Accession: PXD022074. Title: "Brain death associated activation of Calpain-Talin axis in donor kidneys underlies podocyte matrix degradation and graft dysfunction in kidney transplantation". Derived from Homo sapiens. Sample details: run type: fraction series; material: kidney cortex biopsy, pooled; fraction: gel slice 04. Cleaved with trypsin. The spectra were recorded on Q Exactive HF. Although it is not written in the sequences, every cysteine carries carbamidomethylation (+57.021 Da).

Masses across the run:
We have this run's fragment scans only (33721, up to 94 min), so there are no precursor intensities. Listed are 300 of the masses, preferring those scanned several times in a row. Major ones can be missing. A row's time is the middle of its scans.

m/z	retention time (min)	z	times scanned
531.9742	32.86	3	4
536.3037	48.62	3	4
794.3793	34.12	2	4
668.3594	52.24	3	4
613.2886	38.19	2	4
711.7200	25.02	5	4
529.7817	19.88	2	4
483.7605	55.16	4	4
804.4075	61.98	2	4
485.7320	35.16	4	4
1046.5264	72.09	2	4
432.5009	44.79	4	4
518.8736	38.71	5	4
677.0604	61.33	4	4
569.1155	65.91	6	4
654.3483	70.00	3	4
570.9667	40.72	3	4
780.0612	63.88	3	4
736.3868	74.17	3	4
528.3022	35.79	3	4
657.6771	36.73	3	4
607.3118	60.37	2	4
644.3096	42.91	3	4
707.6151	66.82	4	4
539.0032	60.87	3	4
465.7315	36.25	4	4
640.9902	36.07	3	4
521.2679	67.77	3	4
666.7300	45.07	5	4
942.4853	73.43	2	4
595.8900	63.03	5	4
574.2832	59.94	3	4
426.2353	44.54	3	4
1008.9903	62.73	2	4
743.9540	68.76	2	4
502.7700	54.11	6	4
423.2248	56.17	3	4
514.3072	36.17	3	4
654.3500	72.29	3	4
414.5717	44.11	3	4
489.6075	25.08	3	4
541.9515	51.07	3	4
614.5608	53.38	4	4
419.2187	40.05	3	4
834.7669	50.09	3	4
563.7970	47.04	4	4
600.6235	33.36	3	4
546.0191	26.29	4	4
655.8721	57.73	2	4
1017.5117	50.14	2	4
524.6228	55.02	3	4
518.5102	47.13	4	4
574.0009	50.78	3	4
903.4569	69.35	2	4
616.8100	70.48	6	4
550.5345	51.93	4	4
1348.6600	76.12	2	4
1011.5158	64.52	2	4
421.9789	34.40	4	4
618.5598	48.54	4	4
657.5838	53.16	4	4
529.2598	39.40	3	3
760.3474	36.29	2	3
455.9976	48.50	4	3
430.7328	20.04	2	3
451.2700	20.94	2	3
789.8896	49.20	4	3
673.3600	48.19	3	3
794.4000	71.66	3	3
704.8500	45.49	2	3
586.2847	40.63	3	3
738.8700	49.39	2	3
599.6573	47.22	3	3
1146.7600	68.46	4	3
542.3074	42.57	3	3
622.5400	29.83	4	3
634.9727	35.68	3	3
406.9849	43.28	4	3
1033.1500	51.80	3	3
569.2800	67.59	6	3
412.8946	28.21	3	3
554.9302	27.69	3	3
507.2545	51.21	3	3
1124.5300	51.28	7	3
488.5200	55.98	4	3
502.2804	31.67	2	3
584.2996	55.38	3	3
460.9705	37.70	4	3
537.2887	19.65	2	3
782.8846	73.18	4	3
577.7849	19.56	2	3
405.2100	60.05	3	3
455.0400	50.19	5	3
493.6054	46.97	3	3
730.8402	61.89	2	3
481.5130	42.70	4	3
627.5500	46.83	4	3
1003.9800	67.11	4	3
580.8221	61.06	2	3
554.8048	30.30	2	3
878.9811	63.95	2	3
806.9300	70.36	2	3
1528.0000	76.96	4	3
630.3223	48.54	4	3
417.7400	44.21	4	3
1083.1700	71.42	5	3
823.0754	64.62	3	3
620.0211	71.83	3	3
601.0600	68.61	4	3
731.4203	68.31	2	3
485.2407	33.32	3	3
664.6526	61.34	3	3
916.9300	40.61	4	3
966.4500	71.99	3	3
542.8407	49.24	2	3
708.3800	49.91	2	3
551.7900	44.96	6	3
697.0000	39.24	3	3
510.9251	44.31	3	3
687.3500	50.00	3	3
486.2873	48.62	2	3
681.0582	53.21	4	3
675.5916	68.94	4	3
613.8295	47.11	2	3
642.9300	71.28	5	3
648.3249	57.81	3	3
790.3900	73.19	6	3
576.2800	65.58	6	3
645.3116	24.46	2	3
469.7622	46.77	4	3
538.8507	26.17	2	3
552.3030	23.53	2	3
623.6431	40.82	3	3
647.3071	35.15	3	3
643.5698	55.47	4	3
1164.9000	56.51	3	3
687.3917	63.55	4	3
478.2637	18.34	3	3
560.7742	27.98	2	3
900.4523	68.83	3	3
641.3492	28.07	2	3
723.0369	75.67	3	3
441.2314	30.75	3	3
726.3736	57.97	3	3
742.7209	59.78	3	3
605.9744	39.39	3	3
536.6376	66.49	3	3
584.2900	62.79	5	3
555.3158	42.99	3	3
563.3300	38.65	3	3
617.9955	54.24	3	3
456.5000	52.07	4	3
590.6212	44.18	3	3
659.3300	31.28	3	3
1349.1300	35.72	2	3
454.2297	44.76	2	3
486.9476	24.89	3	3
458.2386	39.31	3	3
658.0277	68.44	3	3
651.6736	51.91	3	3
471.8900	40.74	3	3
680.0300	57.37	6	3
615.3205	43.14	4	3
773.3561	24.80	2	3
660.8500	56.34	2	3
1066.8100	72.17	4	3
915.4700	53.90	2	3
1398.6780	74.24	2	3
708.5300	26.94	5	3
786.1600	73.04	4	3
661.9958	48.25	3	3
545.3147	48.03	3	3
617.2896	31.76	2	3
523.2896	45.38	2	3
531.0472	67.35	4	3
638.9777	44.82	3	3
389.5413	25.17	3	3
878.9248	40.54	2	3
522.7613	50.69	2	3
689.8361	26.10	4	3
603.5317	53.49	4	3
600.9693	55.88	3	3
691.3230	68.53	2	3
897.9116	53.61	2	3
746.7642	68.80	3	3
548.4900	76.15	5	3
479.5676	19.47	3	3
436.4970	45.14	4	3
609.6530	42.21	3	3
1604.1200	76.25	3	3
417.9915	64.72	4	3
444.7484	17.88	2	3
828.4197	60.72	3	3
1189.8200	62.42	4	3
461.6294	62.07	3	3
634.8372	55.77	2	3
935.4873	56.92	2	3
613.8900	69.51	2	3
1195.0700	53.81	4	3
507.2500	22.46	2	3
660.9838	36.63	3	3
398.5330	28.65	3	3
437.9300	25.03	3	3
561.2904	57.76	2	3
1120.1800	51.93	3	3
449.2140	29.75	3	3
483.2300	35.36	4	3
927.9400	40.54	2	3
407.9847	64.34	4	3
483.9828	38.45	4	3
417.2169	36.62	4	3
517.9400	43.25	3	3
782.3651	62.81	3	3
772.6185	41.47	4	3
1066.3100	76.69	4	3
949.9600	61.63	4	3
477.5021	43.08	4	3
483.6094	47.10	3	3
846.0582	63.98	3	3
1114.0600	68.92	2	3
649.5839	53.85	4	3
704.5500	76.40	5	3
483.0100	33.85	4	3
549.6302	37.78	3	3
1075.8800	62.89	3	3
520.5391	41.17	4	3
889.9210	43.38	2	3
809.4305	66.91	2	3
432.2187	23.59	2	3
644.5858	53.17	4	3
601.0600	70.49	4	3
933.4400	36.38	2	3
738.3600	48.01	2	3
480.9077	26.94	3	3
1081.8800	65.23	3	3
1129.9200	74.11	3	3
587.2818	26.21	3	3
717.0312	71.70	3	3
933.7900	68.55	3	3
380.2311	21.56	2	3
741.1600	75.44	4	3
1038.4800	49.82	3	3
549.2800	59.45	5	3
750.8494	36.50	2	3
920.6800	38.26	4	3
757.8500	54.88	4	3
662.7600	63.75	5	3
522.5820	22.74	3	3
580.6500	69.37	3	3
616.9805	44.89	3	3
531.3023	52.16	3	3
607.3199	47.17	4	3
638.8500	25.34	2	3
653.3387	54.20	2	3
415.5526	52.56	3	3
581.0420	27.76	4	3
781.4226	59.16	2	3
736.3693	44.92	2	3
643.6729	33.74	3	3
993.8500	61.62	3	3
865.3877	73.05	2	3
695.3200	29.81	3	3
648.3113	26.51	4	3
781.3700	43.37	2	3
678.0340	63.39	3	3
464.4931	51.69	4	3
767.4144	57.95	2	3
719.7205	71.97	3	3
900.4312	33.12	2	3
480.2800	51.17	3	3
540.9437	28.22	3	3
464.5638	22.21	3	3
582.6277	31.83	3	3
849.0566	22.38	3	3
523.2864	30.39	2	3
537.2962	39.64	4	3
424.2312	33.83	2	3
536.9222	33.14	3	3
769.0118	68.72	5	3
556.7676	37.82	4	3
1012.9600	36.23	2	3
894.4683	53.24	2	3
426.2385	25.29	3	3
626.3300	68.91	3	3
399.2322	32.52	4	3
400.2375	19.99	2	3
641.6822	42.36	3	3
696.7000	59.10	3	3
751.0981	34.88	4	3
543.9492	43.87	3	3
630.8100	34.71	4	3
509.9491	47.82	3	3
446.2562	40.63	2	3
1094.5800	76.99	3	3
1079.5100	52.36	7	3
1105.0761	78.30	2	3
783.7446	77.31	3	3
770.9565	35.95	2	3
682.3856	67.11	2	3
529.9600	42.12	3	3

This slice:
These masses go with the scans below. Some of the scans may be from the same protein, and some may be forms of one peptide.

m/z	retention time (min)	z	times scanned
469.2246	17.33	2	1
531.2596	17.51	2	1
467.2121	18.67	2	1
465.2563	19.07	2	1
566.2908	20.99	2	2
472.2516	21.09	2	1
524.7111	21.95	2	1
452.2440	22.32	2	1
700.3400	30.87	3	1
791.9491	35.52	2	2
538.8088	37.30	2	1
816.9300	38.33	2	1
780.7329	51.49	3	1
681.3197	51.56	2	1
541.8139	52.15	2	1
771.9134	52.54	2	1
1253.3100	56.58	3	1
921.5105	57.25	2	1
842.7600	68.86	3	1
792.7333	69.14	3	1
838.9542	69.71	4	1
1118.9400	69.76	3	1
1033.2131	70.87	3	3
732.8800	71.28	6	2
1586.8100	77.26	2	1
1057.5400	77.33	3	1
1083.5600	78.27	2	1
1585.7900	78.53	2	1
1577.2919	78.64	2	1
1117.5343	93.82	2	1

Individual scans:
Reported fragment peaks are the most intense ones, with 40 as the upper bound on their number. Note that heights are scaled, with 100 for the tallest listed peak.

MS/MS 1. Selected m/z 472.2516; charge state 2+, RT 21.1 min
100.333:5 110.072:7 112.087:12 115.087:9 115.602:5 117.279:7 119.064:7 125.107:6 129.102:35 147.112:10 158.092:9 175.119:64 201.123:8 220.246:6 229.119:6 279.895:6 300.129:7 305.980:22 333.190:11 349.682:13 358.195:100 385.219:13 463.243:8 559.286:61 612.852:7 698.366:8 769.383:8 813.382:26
Annotation:
  175.119 y1
  333.190 y3
  559.286 y5
  358.195 y6 2+
  229.119 b2
  385.219 b3
  769.383 b7
  158.092 y1-NH3
  698.366 y6-NH3
  349.682 y6-NH3 2+
  813.382 y7-NH3
  201.123 a2
  463.243 precursor-H2O 2+
  112.087 imm R-NH3
Likeliest peptide: IDRPEASR [0.95]
Source protein: von Willebrand factor (VWF, P04275)

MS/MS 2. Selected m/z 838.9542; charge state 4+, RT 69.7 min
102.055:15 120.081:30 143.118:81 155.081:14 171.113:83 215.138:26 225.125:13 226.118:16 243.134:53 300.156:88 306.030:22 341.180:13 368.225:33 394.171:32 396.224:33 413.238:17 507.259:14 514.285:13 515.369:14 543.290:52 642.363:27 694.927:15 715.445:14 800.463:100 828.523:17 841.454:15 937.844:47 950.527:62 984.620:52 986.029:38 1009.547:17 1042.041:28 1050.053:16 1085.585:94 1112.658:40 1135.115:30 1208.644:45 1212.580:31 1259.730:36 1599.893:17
Annotation:
  515.369 y4
  715.445 y6
  828.523 y7
  984.620 y9
  1112.658 y10
  1259.730 y11
  1599.893 y14
  800.463 y14 2+
  950.527 y18 2+
  986.029 y19 2+
  1050.053 y20 2+
  1085.585 y21 2+
  1135.115 y22 2+
  1208.644 y23 2+
  937.844 y28 3+
  171.113 b2
  300.156 b3
  413.238 b4
  143.118 a2
  155.081 PG internal
  215.138 LE-CO internal
  225.125 LE-H2O internal
  226.118 PGA internal
  243.134 LE internal
  341.180 PDK internal
  396.224 PGAGL internal
  543.290 PGAGLF internal
  102.055 imm E
  120.081 imm F
Likeliest peptide: GLELEPGAGLFVAQAGGADPDKFQGVIAELKVR [0.99]
Source protein: Collagen alpha-1(XVIII) chain (COL18A1, P39060)

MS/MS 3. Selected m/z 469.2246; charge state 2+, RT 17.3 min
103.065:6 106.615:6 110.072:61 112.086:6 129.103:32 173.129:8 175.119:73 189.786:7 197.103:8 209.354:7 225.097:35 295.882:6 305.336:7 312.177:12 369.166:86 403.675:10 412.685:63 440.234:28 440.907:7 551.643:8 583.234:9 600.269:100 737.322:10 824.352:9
Annotation:
  175.119 y1
  312.177 y2
  440.234 y3
  600.269 y4
  737.322 y5
  369.166 y5 2+
  824.352 y6
  412.685 y6 2+
  583.234 y4-NH3
  403.675 y6-H2O 2+
  173.129 a2
  197.103 SH-CO internal
  225.097 SH internal
  110.072 imm H
  112.086 imm R-NH3
Likeliest peptide: ISHCQHR [0.99]
Source protein: Golgin subfamily A member 4 (GOLGA4, Q13439)

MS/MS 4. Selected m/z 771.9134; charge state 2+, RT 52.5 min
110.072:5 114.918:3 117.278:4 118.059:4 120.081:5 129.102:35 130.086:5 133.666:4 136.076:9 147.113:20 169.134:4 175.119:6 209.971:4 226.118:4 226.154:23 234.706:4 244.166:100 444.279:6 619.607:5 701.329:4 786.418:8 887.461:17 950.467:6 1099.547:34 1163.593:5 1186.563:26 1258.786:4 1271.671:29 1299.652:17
Annotation:
  147.113 y1
  244.166 y2
  444.279 y4
  1099.547 b10
  1186.563 b11
  1299.652 b12
  129.102 y1-H2O
  130.086 y1-NH3
  226.154 y2-H2O
Likeliest peptide: [Acetyl]-GPKVKGDM[Oxidation]DISLPK [0.30] or [Acetyl]-GP[Oxidation]KVKGDMDISLPK [0.05] or anything else [0.65]
Source protein: Neuroblast differentiation-associated protein AHNAK (AHNAK, Q09666), if the peptide is right

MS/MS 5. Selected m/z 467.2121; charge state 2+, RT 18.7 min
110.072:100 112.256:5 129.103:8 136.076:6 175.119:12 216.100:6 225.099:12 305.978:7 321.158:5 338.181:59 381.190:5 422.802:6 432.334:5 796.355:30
Annotation:
  175.119 y1
  338.181 y2
  796.355 y6
  225.099 b2
  321.158 y2-NH3
  216.100 SQ internal
  110.072 imm H
  136.076 imm Y
Likeliest peptide: HSQQDYR [0.99]
Source protein: Inositol 1,4,5-trisphosphate-gated calcium channel ITPR2 (ITPR2, Q14571) (or a close relative)

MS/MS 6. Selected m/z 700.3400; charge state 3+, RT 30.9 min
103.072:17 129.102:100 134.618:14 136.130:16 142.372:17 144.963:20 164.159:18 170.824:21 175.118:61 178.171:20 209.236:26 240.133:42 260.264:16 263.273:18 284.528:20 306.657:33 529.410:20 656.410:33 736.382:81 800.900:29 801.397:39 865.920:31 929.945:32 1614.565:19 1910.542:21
Annotation: none
Likeliest peptide: unknown

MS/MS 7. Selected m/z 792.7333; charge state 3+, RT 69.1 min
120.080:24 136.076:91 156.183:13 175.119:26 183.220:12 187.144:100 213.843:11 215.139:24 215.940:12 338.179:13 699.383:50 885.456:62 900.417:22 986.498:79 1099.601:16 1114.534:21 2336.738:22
Annotation:
  175.119 y1
  338.179 y2
  699.383 y5
  885.456 y6
  986.498 y7
  1099.601 y8
  215.139 b2
  1114.534 b10
  187.144 a2
  120.080 imm F
  136.076 imm Y
Likeliest peptide: TIENKQDAVDYLTWTFLYR [0.90]
Source protein: U5 small nuclear ribonucleoprotein 200 kDa helicase (SNRNP200, O75643)

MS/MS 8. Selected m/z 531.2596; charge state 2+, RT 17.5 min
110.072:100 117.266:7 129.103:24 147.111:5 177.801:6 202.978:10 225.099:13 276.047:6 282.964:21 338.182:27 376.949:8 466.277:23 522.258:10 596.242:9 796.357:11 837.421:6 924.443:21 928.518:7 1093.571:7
Relative to scan 5, the neutral mass is about 128.09 Da heavier. The peaks in common include scan 5's b2. Shifted by that mass: that scan's y2 to 466.277 (y3 here), y6 to 924.443 (y7 here).
Annotation:
  147.111 y1
  466.277 y3
  837.421 y6
  924.443 y7
  225.099 b2
  596.242 b5
  129.103 y1-H2O
  522.258 precursor-H2O 2+
  110.072 imm H
Likeliest peptide: HSQQDYRK [0.99]
Source protein: Inositol 1,4,5-trisphosphate-gated calcium channel ITPR2 (ITPR2, Q14571) (or a close relative)

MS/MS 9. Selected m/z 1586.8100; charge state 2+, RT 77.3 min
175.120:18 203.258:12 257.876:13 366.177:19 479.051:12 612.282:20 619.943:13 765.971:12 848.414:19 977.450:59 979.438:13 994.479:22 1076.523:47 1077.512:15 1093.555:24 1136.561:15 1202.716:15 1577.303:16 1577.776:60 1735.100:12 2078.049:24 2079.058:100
Annotation:
  175.120 y1
  1136.561 y9
  2078.049 y17
  994.479 b9
  1093.555 b10
  612.282 b6-NH3
  848.414 b8-NH3
  977.450 b9-NH3
  1076.523 b10-NH3
  1577.303 precursor-NH3 2+
  366.177 VHE internal
  2079.058 y17 iso1
Likeliest peptide: QAMLGQVHEVPEGWLIFVAEQEELYVR via the M+2 peak [0.60] or anything else [0.40]
Source protein: Collagen alpha-1(XVIII) chain (COL18A1, P39060), if the peptide is right

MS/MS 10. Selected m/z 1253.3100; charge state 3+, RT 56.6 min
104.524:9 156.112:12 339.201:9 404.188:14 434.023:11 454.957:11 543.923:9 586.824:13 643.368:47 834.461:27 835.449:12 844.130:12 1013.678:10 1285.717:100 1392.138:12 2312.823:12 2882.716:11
Annotation:
  1285.717 y11
  643.368 y11 2+
  339.201 QLP internal
Likeliest peptide: DFSWSPGGNIIAFWVPEDKDIPARVTLMQLPTR via the M+1 peak [0.15] or LVGSEVGDRTLPGWPVTLPDPGMSLTDRGVMSYVR [0.10] or DFSWSPGGN[Deamidated]IIAFWVPEDKDIPARVTLMQLPTR [0.05] or anything else [0.70]
Source protein: Eukaryotic translation initiation factor 3 subunit B (EIF3B, P55884), if the peptide is right

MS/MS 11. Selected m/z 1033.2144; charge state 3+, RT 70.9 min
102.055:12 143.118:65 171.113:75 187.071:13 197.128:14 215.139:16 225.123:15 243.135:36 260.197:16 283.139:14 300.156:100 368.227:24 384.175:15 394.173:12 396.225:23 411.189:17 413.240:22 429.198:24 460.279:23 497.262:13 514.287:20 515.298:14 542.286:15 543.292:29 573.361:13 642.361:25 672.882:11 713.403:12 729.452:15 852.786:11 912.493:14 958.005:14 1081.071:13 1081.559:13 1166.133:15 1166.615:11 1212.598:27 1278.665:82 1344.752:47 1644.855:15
Compared with scan 2, the neutral mass is about 255.17 Da lighter. The peaks in common include that scan's b2, b3 and b4. Moved by the same mass: scan 2's y4 to 260.197 (y2 here), y6 to 460.279 (y4 here), y7 to 573.361 (y5 here), y9 to 729.452 (y7 here), y14 to 1344.752 (y12 here).
Annotation:
  260.197 y2
  460.279 y4
  573.361 y5
  729.452 y7
  1344.752 y12
  672.882 y12 2+
  1644.855 y16
  958.005 y19 2+
  1081.071 y21 2+
  1166.133 y23 2+
  1278.665 y26 2+
  171.113 b2
  300.156 b3
  413.240 b4
  542.286 b5
  143.118 a2
  514.287 a5
  187.071 AD internal
  215.139 LE-CO internal
  225.123 LE-H2O internal
  243.135 LE internal
  283.139 PGAG internal
  396.225 PGAGL internal
  543.292 PGAGLF internal
  102.055 imm E
Likeliest peptide: GLELEPGAGLFVAQAGGADPDKFQGVIAELK [0.90]
Source protein: Collagen alpha-1(XVIII) chain (COL18A1, P39060)

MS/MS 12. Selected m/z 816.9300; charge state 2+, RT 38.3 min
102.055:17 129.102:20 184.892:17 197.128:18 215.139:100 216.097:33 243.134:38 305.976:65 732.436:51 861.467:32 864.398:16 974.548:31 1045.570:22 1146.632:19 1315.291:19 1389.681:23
Annotation:
  861.467 y7
  974.548 y8
  1146.632 y10
  243.134 b2
  129.102 y1-H2O
  102.055 a1
  215.139 a2
  216.097 NT internal
Likeliest peptide: ELENTALELSQKEK via the M+1 peak [0.85] or anything else [0.15]
Source protein: Golgin subfamily A member 4 (GOLGA4, Q13439)

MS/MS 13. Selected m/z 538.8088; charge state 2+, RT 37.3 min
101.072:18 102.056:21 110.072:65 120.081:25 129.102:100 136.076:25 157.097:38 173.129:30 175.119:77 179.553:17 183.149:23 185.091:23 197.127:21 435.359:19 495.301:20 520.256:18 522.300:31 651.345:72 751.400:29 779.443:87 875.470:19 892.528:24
Annotation:
  175.119 y1
  522.300 y4
  651.345 y5
  779.443 y6
  892.528 y7
  495.301 y8 2+
  185.091 b2
  157.097 a2
  102.056 imm E
  120.081 imm F
Likeliest peptide: SPIKESLFR [0.99]
Source protein: Golgin subfamily A member 4 (GOLGA4, Q13439)

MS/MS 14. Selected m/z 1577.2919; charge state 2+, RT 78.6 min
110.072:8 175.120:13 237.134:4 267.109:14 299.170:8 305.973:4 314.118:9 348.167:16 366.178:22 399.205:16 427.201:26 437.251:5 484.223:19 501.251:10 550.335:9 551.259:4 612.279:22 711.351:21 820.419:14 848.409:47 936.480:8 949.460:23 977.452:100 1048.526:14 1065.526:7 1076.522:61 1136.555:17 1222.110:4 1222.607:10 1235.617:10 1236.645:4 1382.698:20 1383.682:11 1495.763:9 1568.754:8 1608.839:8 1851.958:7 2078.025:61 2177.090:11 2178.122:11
Annotation:
  175.120 y1
  437.251 y3
  550.335 y4
  936.480 y7
  1065.526 y8
  1136.555 y9
  1235.617 y10
  1382.698 y11
  1495.763 y12
  1608.839 y13
  1851.958 y15
  1222.110 y20 2+
  314.118 b3
  427.201 b4
  484.223 b5
  612.279 b6
  711.351 b7
  848.409 b8
  977.452 b9
  1076.522 b10
  399.205 a4
  820.419 a8
  949.460 a9
  1048.526 a10
  1568.754 precursor-NH3 2+
  237.134 VH internal
  267.109 HE internal
  299.170 LGQ internal
  348.167 VHE-H2O internal
  366.178 VHE internal
  110.072 imm H
  1222.607 y20 2+ iso1
Likeliest peptide: [Gln->pyro-Glu]-QAMLGQVHEVPEGWLIFVAEQEELYVR [0.99]
Source protein: Collagen alpha-1(XVIII) chain (COL18A1, P39060)

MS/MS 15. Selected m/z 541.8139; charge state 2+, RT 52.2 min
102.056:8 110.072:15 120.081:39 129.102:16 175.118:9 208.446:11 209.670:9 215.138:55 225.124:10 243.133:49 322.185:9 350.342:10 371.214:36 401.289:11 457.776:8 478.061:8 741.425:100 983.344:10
Annotation:
  175.118 y1
  401.289 y3
  741.425 y6
  371.214 y6 2+
  243.133 b2
  225.124 b2-H2O
  102.056 a1
  215.138 a2
Likeliest peptide: ELVPQDLIR [0.75] or anything else [0.25]
Source protein: Unconventional myosin-VIIa (MYO7A, Q13402), if the peptide is right

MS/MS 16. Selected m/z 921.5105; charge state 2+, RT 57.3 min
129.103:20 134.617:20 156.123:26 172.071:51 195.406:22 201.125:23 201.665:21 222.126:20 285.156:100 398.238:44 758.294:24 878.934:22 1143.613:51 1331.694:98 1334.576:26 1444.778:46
Annotation:
  1143.613 y9
  1331.694 y11
  1444.778 y12
  172.071 b2
  285.156 b3
  398.238 b4
  201.125 IS internal
Likeliest peptide: GNIIISTPEKWDILSR [0.90]
Source protein: U5 small nuclear ribonucleoprotein 200 kDa helicase (SNRNP200, O75643)

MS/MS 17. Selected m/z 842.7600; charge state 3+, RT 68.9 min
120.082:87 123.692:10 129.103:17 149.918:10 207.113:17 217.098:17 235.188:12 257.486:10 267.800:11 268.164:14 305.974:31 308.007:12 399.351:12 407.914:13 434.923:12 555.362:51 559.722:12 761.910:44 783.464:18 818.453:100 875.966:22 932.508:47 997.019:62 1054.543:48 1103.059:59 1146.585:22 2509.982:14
Annotation:
  555.362 y5
  783.464 y7
  761.910 y13 2+
  818.453 y14 2+
  875.966 y15 2+
  932.508 y16 2+
  997.019 y17 2+
  1054.543 y18 2+
  1103.059 y19 2+
  1146.585 y20 2+
  217.098 b2-H2O
  207.113 a2
  120.082 imm F
Likeliest peptide: FSSPDEIDLPRELEDEVPILGR [0.90]
Source protein: Transport and Golgi organization protein 1 homolog (MIA3, Q5JRA6)

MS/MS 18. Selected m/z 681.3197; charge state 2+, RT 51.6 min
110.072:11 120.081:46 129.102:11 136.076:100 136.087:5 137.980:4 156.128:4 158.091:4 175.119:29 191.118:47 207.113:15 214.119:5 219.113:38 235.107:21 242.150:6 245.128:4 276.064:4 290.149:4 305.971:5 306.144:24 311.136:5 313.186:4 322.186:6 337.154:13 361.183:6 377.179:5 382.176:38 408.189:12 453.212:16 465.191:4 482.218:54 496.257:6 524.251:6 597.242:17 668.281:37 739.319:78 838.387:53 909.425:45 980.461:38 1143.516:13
Annotation:
  175.119 y1
  322.186 y2
  482.218 y3
  597.242 y4
  668.281 y5
  739.319 y6
  838.387 y7
  909.425 y8
  980.461 y9
  1143.516 y10
  219.113 b2
  382.176 b3
  453.212 b4
  524.251 b5
  158.091 y1-NH3
  465.191 y3-NH3
  191.118 a2
  496.257 a5
  207.113 YA-CO internal
  235.107 YA internal
  242.150 AAV internal
  276.064 DC internal
  306.144 YAA internal
  311.136 FY internal
  313.186 AAVA internal
  120.081 imm F
  136.076 imm Y
Likeliest peptide: AFYAAVAADCFR [0.99]
Source protein: Solute carrier family 12 member 1 (SLC12A1, Q13621)

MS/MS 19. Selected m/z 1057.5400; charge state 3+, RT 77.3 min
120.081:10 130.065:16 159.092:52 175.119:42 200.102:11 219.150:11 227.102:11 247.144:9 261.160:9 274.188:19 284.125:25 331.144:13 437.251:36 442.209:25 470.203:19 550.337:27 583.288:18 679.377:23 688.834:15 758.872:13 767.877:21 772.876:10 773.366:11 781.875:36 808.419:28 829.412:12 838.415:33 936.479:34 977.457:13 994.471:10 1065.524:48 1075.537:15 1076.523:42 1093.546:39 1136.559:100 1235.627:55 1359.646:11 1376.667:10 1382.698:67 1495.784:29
Relative to scan 14, the neutral mass is about 17.03 Da heavier. Shared peaks include that scan's y3, y4, y7, y8, y9, y10, y11 and y12. Shifted by that mass: scan 14's b3 to 331.144, b9 to 994.471, b10 to 1093.546.
Annotation:
  175.119 y1
  274.188 y2
  437.251 y3
  550.337 y4
  679.377 y5
  808.419 y6
  936.479 y7
  1065.524 y8
  1136.559 y9
  1235.627 y10
  1382.698 y11
  1495.784 y12
  200.102 b2
  331.144 b3
  994.471 b9
  1093.546 b10
  1376.667 b13
  688.834 b13 2+
  781.875 b14 2+
  838.415 b15 2+
  977.457 b9-NH3
  1075.537 b10-H2O
  1076.523 b10-NH3
  1359.646 b13-NH3
  772.876 b14-H2O 2+
  773.366 b14-NH3 2+
  829.412 b15-H2O 2+
  219.150 FV-CO internal
  227.102 PE internal
  247.144 FV internal
  261.160 IF internal
  284.125 PEG internal
  470.203 PEGW internal
  583.288 PEGWL internal
  120.081 imm F
  159.092 imm W
Likeliest peptide: QAMLGQVHEVPEGWLIFVAEQEELYVR [0.99]
Source protein: Collagen alpha-1(XVIII) chain (COL18A1, P39060)

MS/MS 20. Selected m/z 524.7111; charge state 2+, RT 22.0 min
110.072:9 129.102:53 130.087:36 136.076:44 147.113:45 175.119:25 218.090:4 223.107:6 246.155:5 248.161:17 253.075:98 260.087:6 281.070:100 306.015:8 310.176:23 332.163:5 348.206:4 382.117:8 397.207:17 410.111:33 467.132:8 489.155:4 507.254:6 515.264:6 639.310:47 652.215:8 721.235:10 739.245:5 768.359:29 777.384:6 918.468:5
Annotation:
  147.113 y1
  310.176 y2
  397.207 y3
  489.155 b4
  652.215 b5
  739.245 b6
  129.102 y1-H2O
  130.087 y1-NH3
  639.310 y5-H2O
  721.235 b6-H2O
  136.076 imm Y
Likeliest peptide: CACPYSYK [0.90]
Source protein: Slit homolog 3 protein (SLIT3, O75094)

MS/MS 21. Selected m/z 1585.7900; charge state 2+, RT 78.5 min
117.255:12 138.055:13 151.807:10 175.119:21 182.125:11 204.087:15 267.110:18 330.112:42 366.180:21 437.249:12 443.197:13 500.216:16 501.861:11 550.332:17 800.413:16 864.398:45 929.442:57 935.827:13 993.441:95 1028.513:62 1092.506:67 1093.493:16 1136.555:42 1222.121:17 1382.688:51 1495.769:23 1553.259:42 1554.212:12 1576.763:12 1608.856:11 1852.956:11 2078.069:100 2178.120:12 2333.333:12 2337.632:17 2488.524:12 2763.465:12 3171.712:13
The same neutral mass as scan 19, at another charge. Recurring here: that scan's y1, y3, y4, y9, y11 and y12.
Annotation:
  175.119 y1
  437.249 y3
  550.332 y4
  1136.555 y9
  1382.688 y11
  1495.769 y12
  1608.856 y13
  2078.069 y17
  1222.121 y20 2+
Likeliest peptide: QAMLGQVHEVPEGWLIFVAEQEELYVR [0.90]
Source protein: Collagen alpha-1(XVIII) chain (COL18A1, P39060)

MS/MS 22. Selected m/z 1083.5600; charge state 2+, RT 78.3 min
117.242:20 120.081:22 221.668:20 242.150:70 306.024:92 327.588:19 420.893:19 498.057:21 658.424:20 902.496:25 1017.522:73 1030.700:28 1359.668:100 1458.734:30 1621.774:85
Annotation:
  658.424 y6
  902.496 y8
  1017.522 y9
  1359.668 y12
  1458.734 y13
  1621.774 b14
  242.150 IQ internal
  120.081 imm F
Likeliest peptide: GFIQVYVDQVDEDIVAVTR [0.90]
Source protein: Glycogen debranching enzyme (AGL, P35573)

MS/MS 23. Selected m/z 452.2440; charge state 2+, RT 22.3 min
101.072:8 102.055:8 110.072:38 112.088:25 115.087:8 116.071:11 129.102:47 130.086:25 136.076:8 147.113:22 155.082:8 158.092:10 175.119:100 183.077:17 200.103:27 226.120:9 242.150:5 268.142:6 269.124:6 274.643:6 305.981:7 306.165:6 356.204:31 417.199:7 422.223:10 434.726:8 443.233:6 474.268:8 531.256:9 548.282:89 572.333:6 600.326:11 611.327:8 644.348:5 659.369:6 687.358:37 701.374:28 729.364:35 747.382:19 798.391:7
Annotation:
  175.119 y1
  548.282 y4
  274.643 y4 2+
  200.103 b2
  356.204 b3
  600.326 b5
  729.364 b6
  158.092 y1-NH3
  531.256 y4-NH3
  687.358 y5-NH3
  183.077 b2-NH3
  572.333 a5
  701.374 a6
  443.233 precursor-H2O 2+
  101.072 imm Q
  102.055 imm E
  112.088 imm R-NH3
Likeliest peptide: AQRPFER [0.85] or anything else [0.15]
Source protein: Transport and Golgi organization protein 1 homolog (MIA3, Q5JRA6)

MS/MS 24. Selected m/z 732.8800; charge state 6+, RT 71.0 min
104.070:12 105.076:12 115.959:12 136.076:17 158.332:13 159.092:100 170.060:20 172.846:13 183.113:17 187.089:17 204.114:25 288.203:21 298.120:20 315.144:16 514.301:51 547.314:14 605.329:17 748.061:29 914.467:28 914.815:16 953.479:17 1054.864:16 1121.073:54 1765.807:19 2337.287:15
Annotation:
  288.203 y2
  514.301 y4
  1121.073 y20 2+
  914.467 y24 3+
  315.144 b2
  298.120 b2-NH3
  136.076 imm Y
  159.092 imm W
Likeliest peptide: WQPPLSHN[Deamidated]GVLTGYVLSYHPLDEGGKGQLSFNLRDPELR via the M+1 peak [0.35] or WQPPLSHNGVLTGYVLSYHPLDEGGKGQLSFNLRDPELR via the M+2 peak [0.25] or anything else [0.40]
Source protein: Neural cell adhesion molecule L1 (L1CAM, P32004), if the peptide is right

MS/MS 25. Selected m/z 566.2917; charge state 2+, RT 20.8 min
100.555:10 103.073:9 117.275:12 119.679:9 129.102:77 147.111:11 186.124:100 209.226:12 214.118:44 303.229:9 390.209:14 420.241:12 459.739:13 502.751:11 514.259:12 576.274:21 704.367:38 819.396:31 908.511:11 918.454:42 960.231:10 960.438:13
Annotation:
  390.209 y4
  576.274 y6
  704.367 y7
  819.396 y8
  918.454 y9
  459.739 y9 2+
  214.118 b2
  186.124 a2
Likeliest peptide: NVVDKGEGASR [0.99]
Source protein: Tensin-1 (TNS1, Q9HBL0)

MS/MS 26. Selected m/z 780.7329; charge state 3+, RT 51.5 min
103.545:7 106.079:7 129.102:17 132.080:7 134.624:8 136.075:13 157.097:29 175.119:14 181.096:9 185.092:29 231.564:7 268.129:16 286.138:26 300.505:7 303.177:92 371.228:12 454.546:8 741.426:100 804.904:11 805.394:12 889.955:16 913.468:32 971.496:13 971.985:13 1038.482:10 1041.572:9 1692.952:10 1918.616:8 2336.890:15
Annotation:
  175.119 y1
  303.177 y2
  741.426 y6
  913.468 y8
  1041.572 y9
  804.904 y14 2+
  889.955 y16 2+
  971.496 y17 2+
  185.092 b2
  286.138 b3
  268.129 b3-H2O
  157.097 a2
  136.075 imm Y
Likeliest peptide: SPTLYGISHDDLKGDPLLDQR [0.99]
Source protein: U5 small nuclear ribonucleoprotein 200 kDa helicase (SNRNP200, O75643)

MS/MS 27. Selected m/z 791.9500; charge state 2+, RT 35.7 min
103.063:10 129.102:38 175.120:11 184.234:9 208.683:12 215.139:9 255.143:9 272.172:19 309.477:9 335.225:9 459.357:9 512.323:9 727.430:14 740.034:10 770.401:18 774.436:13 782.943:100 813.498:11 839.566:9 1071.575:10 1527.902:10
Annotation:
  175.120 y1
  272.172 y2
  813.498 y8
  1071.575 y10
  727.430 y13 2+
  512.323 b4
  770.401 b6
  255.143 y2-NH3
  215.139 a2
  782.943 precursor-H2O 2+
Likeliest peptide: ELLREETGAALKPR [0.90]
Source protein: Collagen alpha-1(XVIII) chain (COL18A1, P39060)

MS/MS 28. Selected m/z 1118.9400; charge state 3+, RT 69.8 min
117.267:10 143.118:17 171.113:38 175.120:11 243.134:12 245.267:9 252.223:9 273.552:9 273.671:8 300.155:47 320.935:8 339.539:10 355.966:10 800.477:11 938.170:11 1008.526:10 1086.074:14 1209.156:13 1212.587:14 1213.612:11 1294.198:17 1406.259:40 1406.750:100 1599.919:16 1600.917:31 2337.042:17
Annotation:
  175.120 y1
  1599.919 y14
  800.477 y14 2+
  1086.074 y21 2+
  1209.156 y23 2+
  1294.198 y25 2+
  1406.750 y28 2+
  171.113 b2
  300.155 b3
  143.118 a2
  243.134 LE internal
  1600.917 y14 iso1
Likeliest peptide: GLELEPGAGLFVAQ[Deamidated]AGGADPDKFQGVIAELKVR via the M+1 peak [0.80] or GLELEPGAGLFVAQAGGADPDKFQ[Deamidated]GVIAELKVR via the M+1 peak [0.05]
Source protein: Collagen alpha-1(XVIII) chain (COL18A1, P39060)

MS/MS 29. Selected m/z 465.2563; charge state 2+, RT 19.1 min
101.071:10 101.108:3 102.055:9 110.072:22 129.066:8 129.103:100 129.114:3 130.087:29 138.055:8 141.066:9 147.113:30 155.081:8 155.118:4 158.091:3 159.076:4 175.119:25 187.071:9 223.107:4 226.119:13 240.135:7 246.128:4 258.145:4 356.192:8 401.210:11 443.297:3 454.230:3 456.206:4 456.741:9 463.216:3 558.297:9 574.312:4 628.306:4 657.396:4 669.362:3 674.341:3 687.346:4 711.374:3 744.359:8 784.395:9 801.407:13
Annotation:
  147.113 y1
  463.216 y4
  801.407 y7
  401.210 y7 2+
  669.362 b6
  129.103 y1-H2O
  130.087 y1-NH3
  223.107 y4-H2O 2+
  558.297 y5-H2O
  784.395 y7-NH3
  101.108 a1
  456.741 precursor-NH3 2+
  454.230 PQID internal
  101.071 imm Q
Likeliest peptide: KPQIDSNK [0.98]
Source protein: Inositol 1,4,5-trisphosphate-gated calcium channel ITPR2 (ITPR2, Q14571)

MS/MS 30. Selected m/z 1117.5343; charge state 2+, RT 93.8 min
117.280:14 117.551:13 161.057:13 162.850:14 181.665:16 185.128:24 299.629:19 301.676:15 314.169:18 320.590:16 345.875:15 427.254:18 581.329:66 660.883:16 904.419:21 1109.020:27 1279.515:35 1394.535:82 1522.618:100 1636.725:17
Annotation:
  1279.515 y11
  1394.535 y12
  1522.618 y13
  904.419 y16 2+
  185.128 b2
  427.254 b4
  581.329 b6-H2O
  1109.020 precursor-NH3 2+
  314.169 ALE internal
Likeliest peptide: LALEATIKDNECEEESGGIR [0.90]
Source protein: Solute carrier family 12 member 1 (SLC12A1, Q13621)

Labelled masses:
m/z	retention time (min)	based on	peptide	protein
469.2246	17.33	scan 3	ISHCQHR	GOLGA4
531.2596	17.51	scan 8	HSQQDYRK	ITPR2 (or a close relative)
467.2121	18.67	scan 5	HSQQDYR	ITPR2 (or a close relative)
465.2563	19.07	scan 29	KPQIDSNK	ITPR2
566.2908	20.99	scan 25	NVVDKGEGASR	TNS1
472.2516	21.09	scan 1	IDRPEASR	VWF
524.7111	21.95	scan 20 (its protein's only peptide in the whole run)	CACPYSYK	SLIT3 (rests on one peptide)
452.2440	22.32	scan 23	AQRPFER	MIA3
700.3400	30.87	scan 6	unknown	-
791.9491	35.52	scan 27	ELLREETGAALKPR	COL18A1
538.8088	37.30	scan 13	SPIKESLFR	GOLGA4
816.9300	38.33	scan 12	ELENTALELSQKEK via the M+1 peak	GOLGA4
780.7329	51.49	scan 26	SPTLYGISHDDLKGDPLLDQR	SNRNP200
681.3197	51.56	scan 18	AFYAAVAADCFR	SLC12A1
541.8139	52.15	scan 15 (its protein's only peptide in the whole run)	ELVPQDLIR (uncertain)	MYO7A, if the peptide is right (rests on one peptide)
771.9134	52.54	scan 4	[Acetyl]-GPKVKGDM[Oxidation]DISLPK (only a guess)	AHNAK, if the peptide is right
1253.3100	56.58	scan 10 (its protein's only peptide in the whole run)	DFSWSPGGNIIAFWVPEDKDIPARVTLMQLPTR via the M+1 peak (only a guess)	EIF3B, if the peptide is right (rests on one peptide)
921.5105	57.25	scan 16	GNIIISTPEKWDILSR	SNRNP200
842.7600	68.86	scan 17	FSSPDEIDLPRELEDEVPILGR	MIA3
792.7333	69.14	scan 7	TIENKQDAVDYLTWTFLYR	SNRNP200
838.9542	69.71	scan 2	GLELEPGAGLFVAQAGGADPDKFQGVIAELKVR	COL18A1
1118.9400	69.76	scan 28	GLELEPGAGLFVAQ[Deamidated]AGGADPDKFQGVIAELKVR via the M+1 peak (uncertain)	COL18A1
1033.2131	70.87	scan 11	GLELEPGAGLFVAQAGGADPDKFQGVIAELK	COL18A1
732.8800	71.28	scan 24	WQPPLSHN[Deamidated]GVLTGYVLSYHPLDEGGKGQLSFNLRDPELR via the M+1 peak (only a guess)	L1CAM, if the peptide is right
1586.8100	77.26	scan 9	QAMLGQVHEVPEGWLIFVAEQEELYVR via the M+2 peak (uncertain)	COL18A1, if the peptide is right
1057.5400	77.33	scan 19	QAMLGQVHEVPEGWLIFVAEQEELYVR	COL18A1
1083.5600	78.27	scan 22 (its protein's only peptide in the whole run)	GFIQVYVDQVDEDIVAVTR	AGL (rests on one peptide)
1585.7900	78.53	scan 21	QAMLGQVHEVPEGWLIFVAEQEELYVR	COL18A1
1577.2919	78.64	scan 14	[Gln->pyro-Glu]-QAMLGQVHEVPEGWLIFVAEQEELYVR	COL18A1
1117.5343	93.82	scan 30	LALEATIKDNECEEESGGIR	SLC12A1

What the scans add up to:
- Scans 2, 11, 14, 19, 21, 27 and 28: 4 peptides of Collagen alpha-1(XVIII) chain (COL18A1, P39060). These scans cover residues 609-641, 675-688 and 1452-1478 of its 1754 residues. Scan 9 may belong here too.
- Scans 3, 12 and 13: 3 peptides of Golgin subfamily A member 4 (GOLGA4, Q13439). These scans cover residues 78-86, 984-997 and 1250-1256 of its 2230 residues.
- Scans 5, 8 and 29: 3 peptides of Inositol 1,4,5-trisphosphate-gated calcium channel ITPR2 (ITPR2, Q14571). These scans cover residues 562-569 and 1168-1175 of its 2701 residues. 2 of the peptides could also come from a close relative.
- Scans 7, 16 and 26: 3 peptides of U5 small nuclear ribonucleoprotein 200 kDa helicase (SNRNP200, O75643). These scans cover residues 932-952, 1422-1437 and 1744-1762 of its 2136 residues.
- Scans 17 and 23: 2 peptides of Transport and Golgi organization protein 1 homolog (MIA3, Q5JRA6). These scans cover residues 632-653 and 821-827 of its 1907 residues.
- Scans 18 and 30: 2 peptides of Solute carrier family 12 member 1 (SLC12A1, Q13621). These scans cover residues 746-757 and 839-858 of its 1099 residues.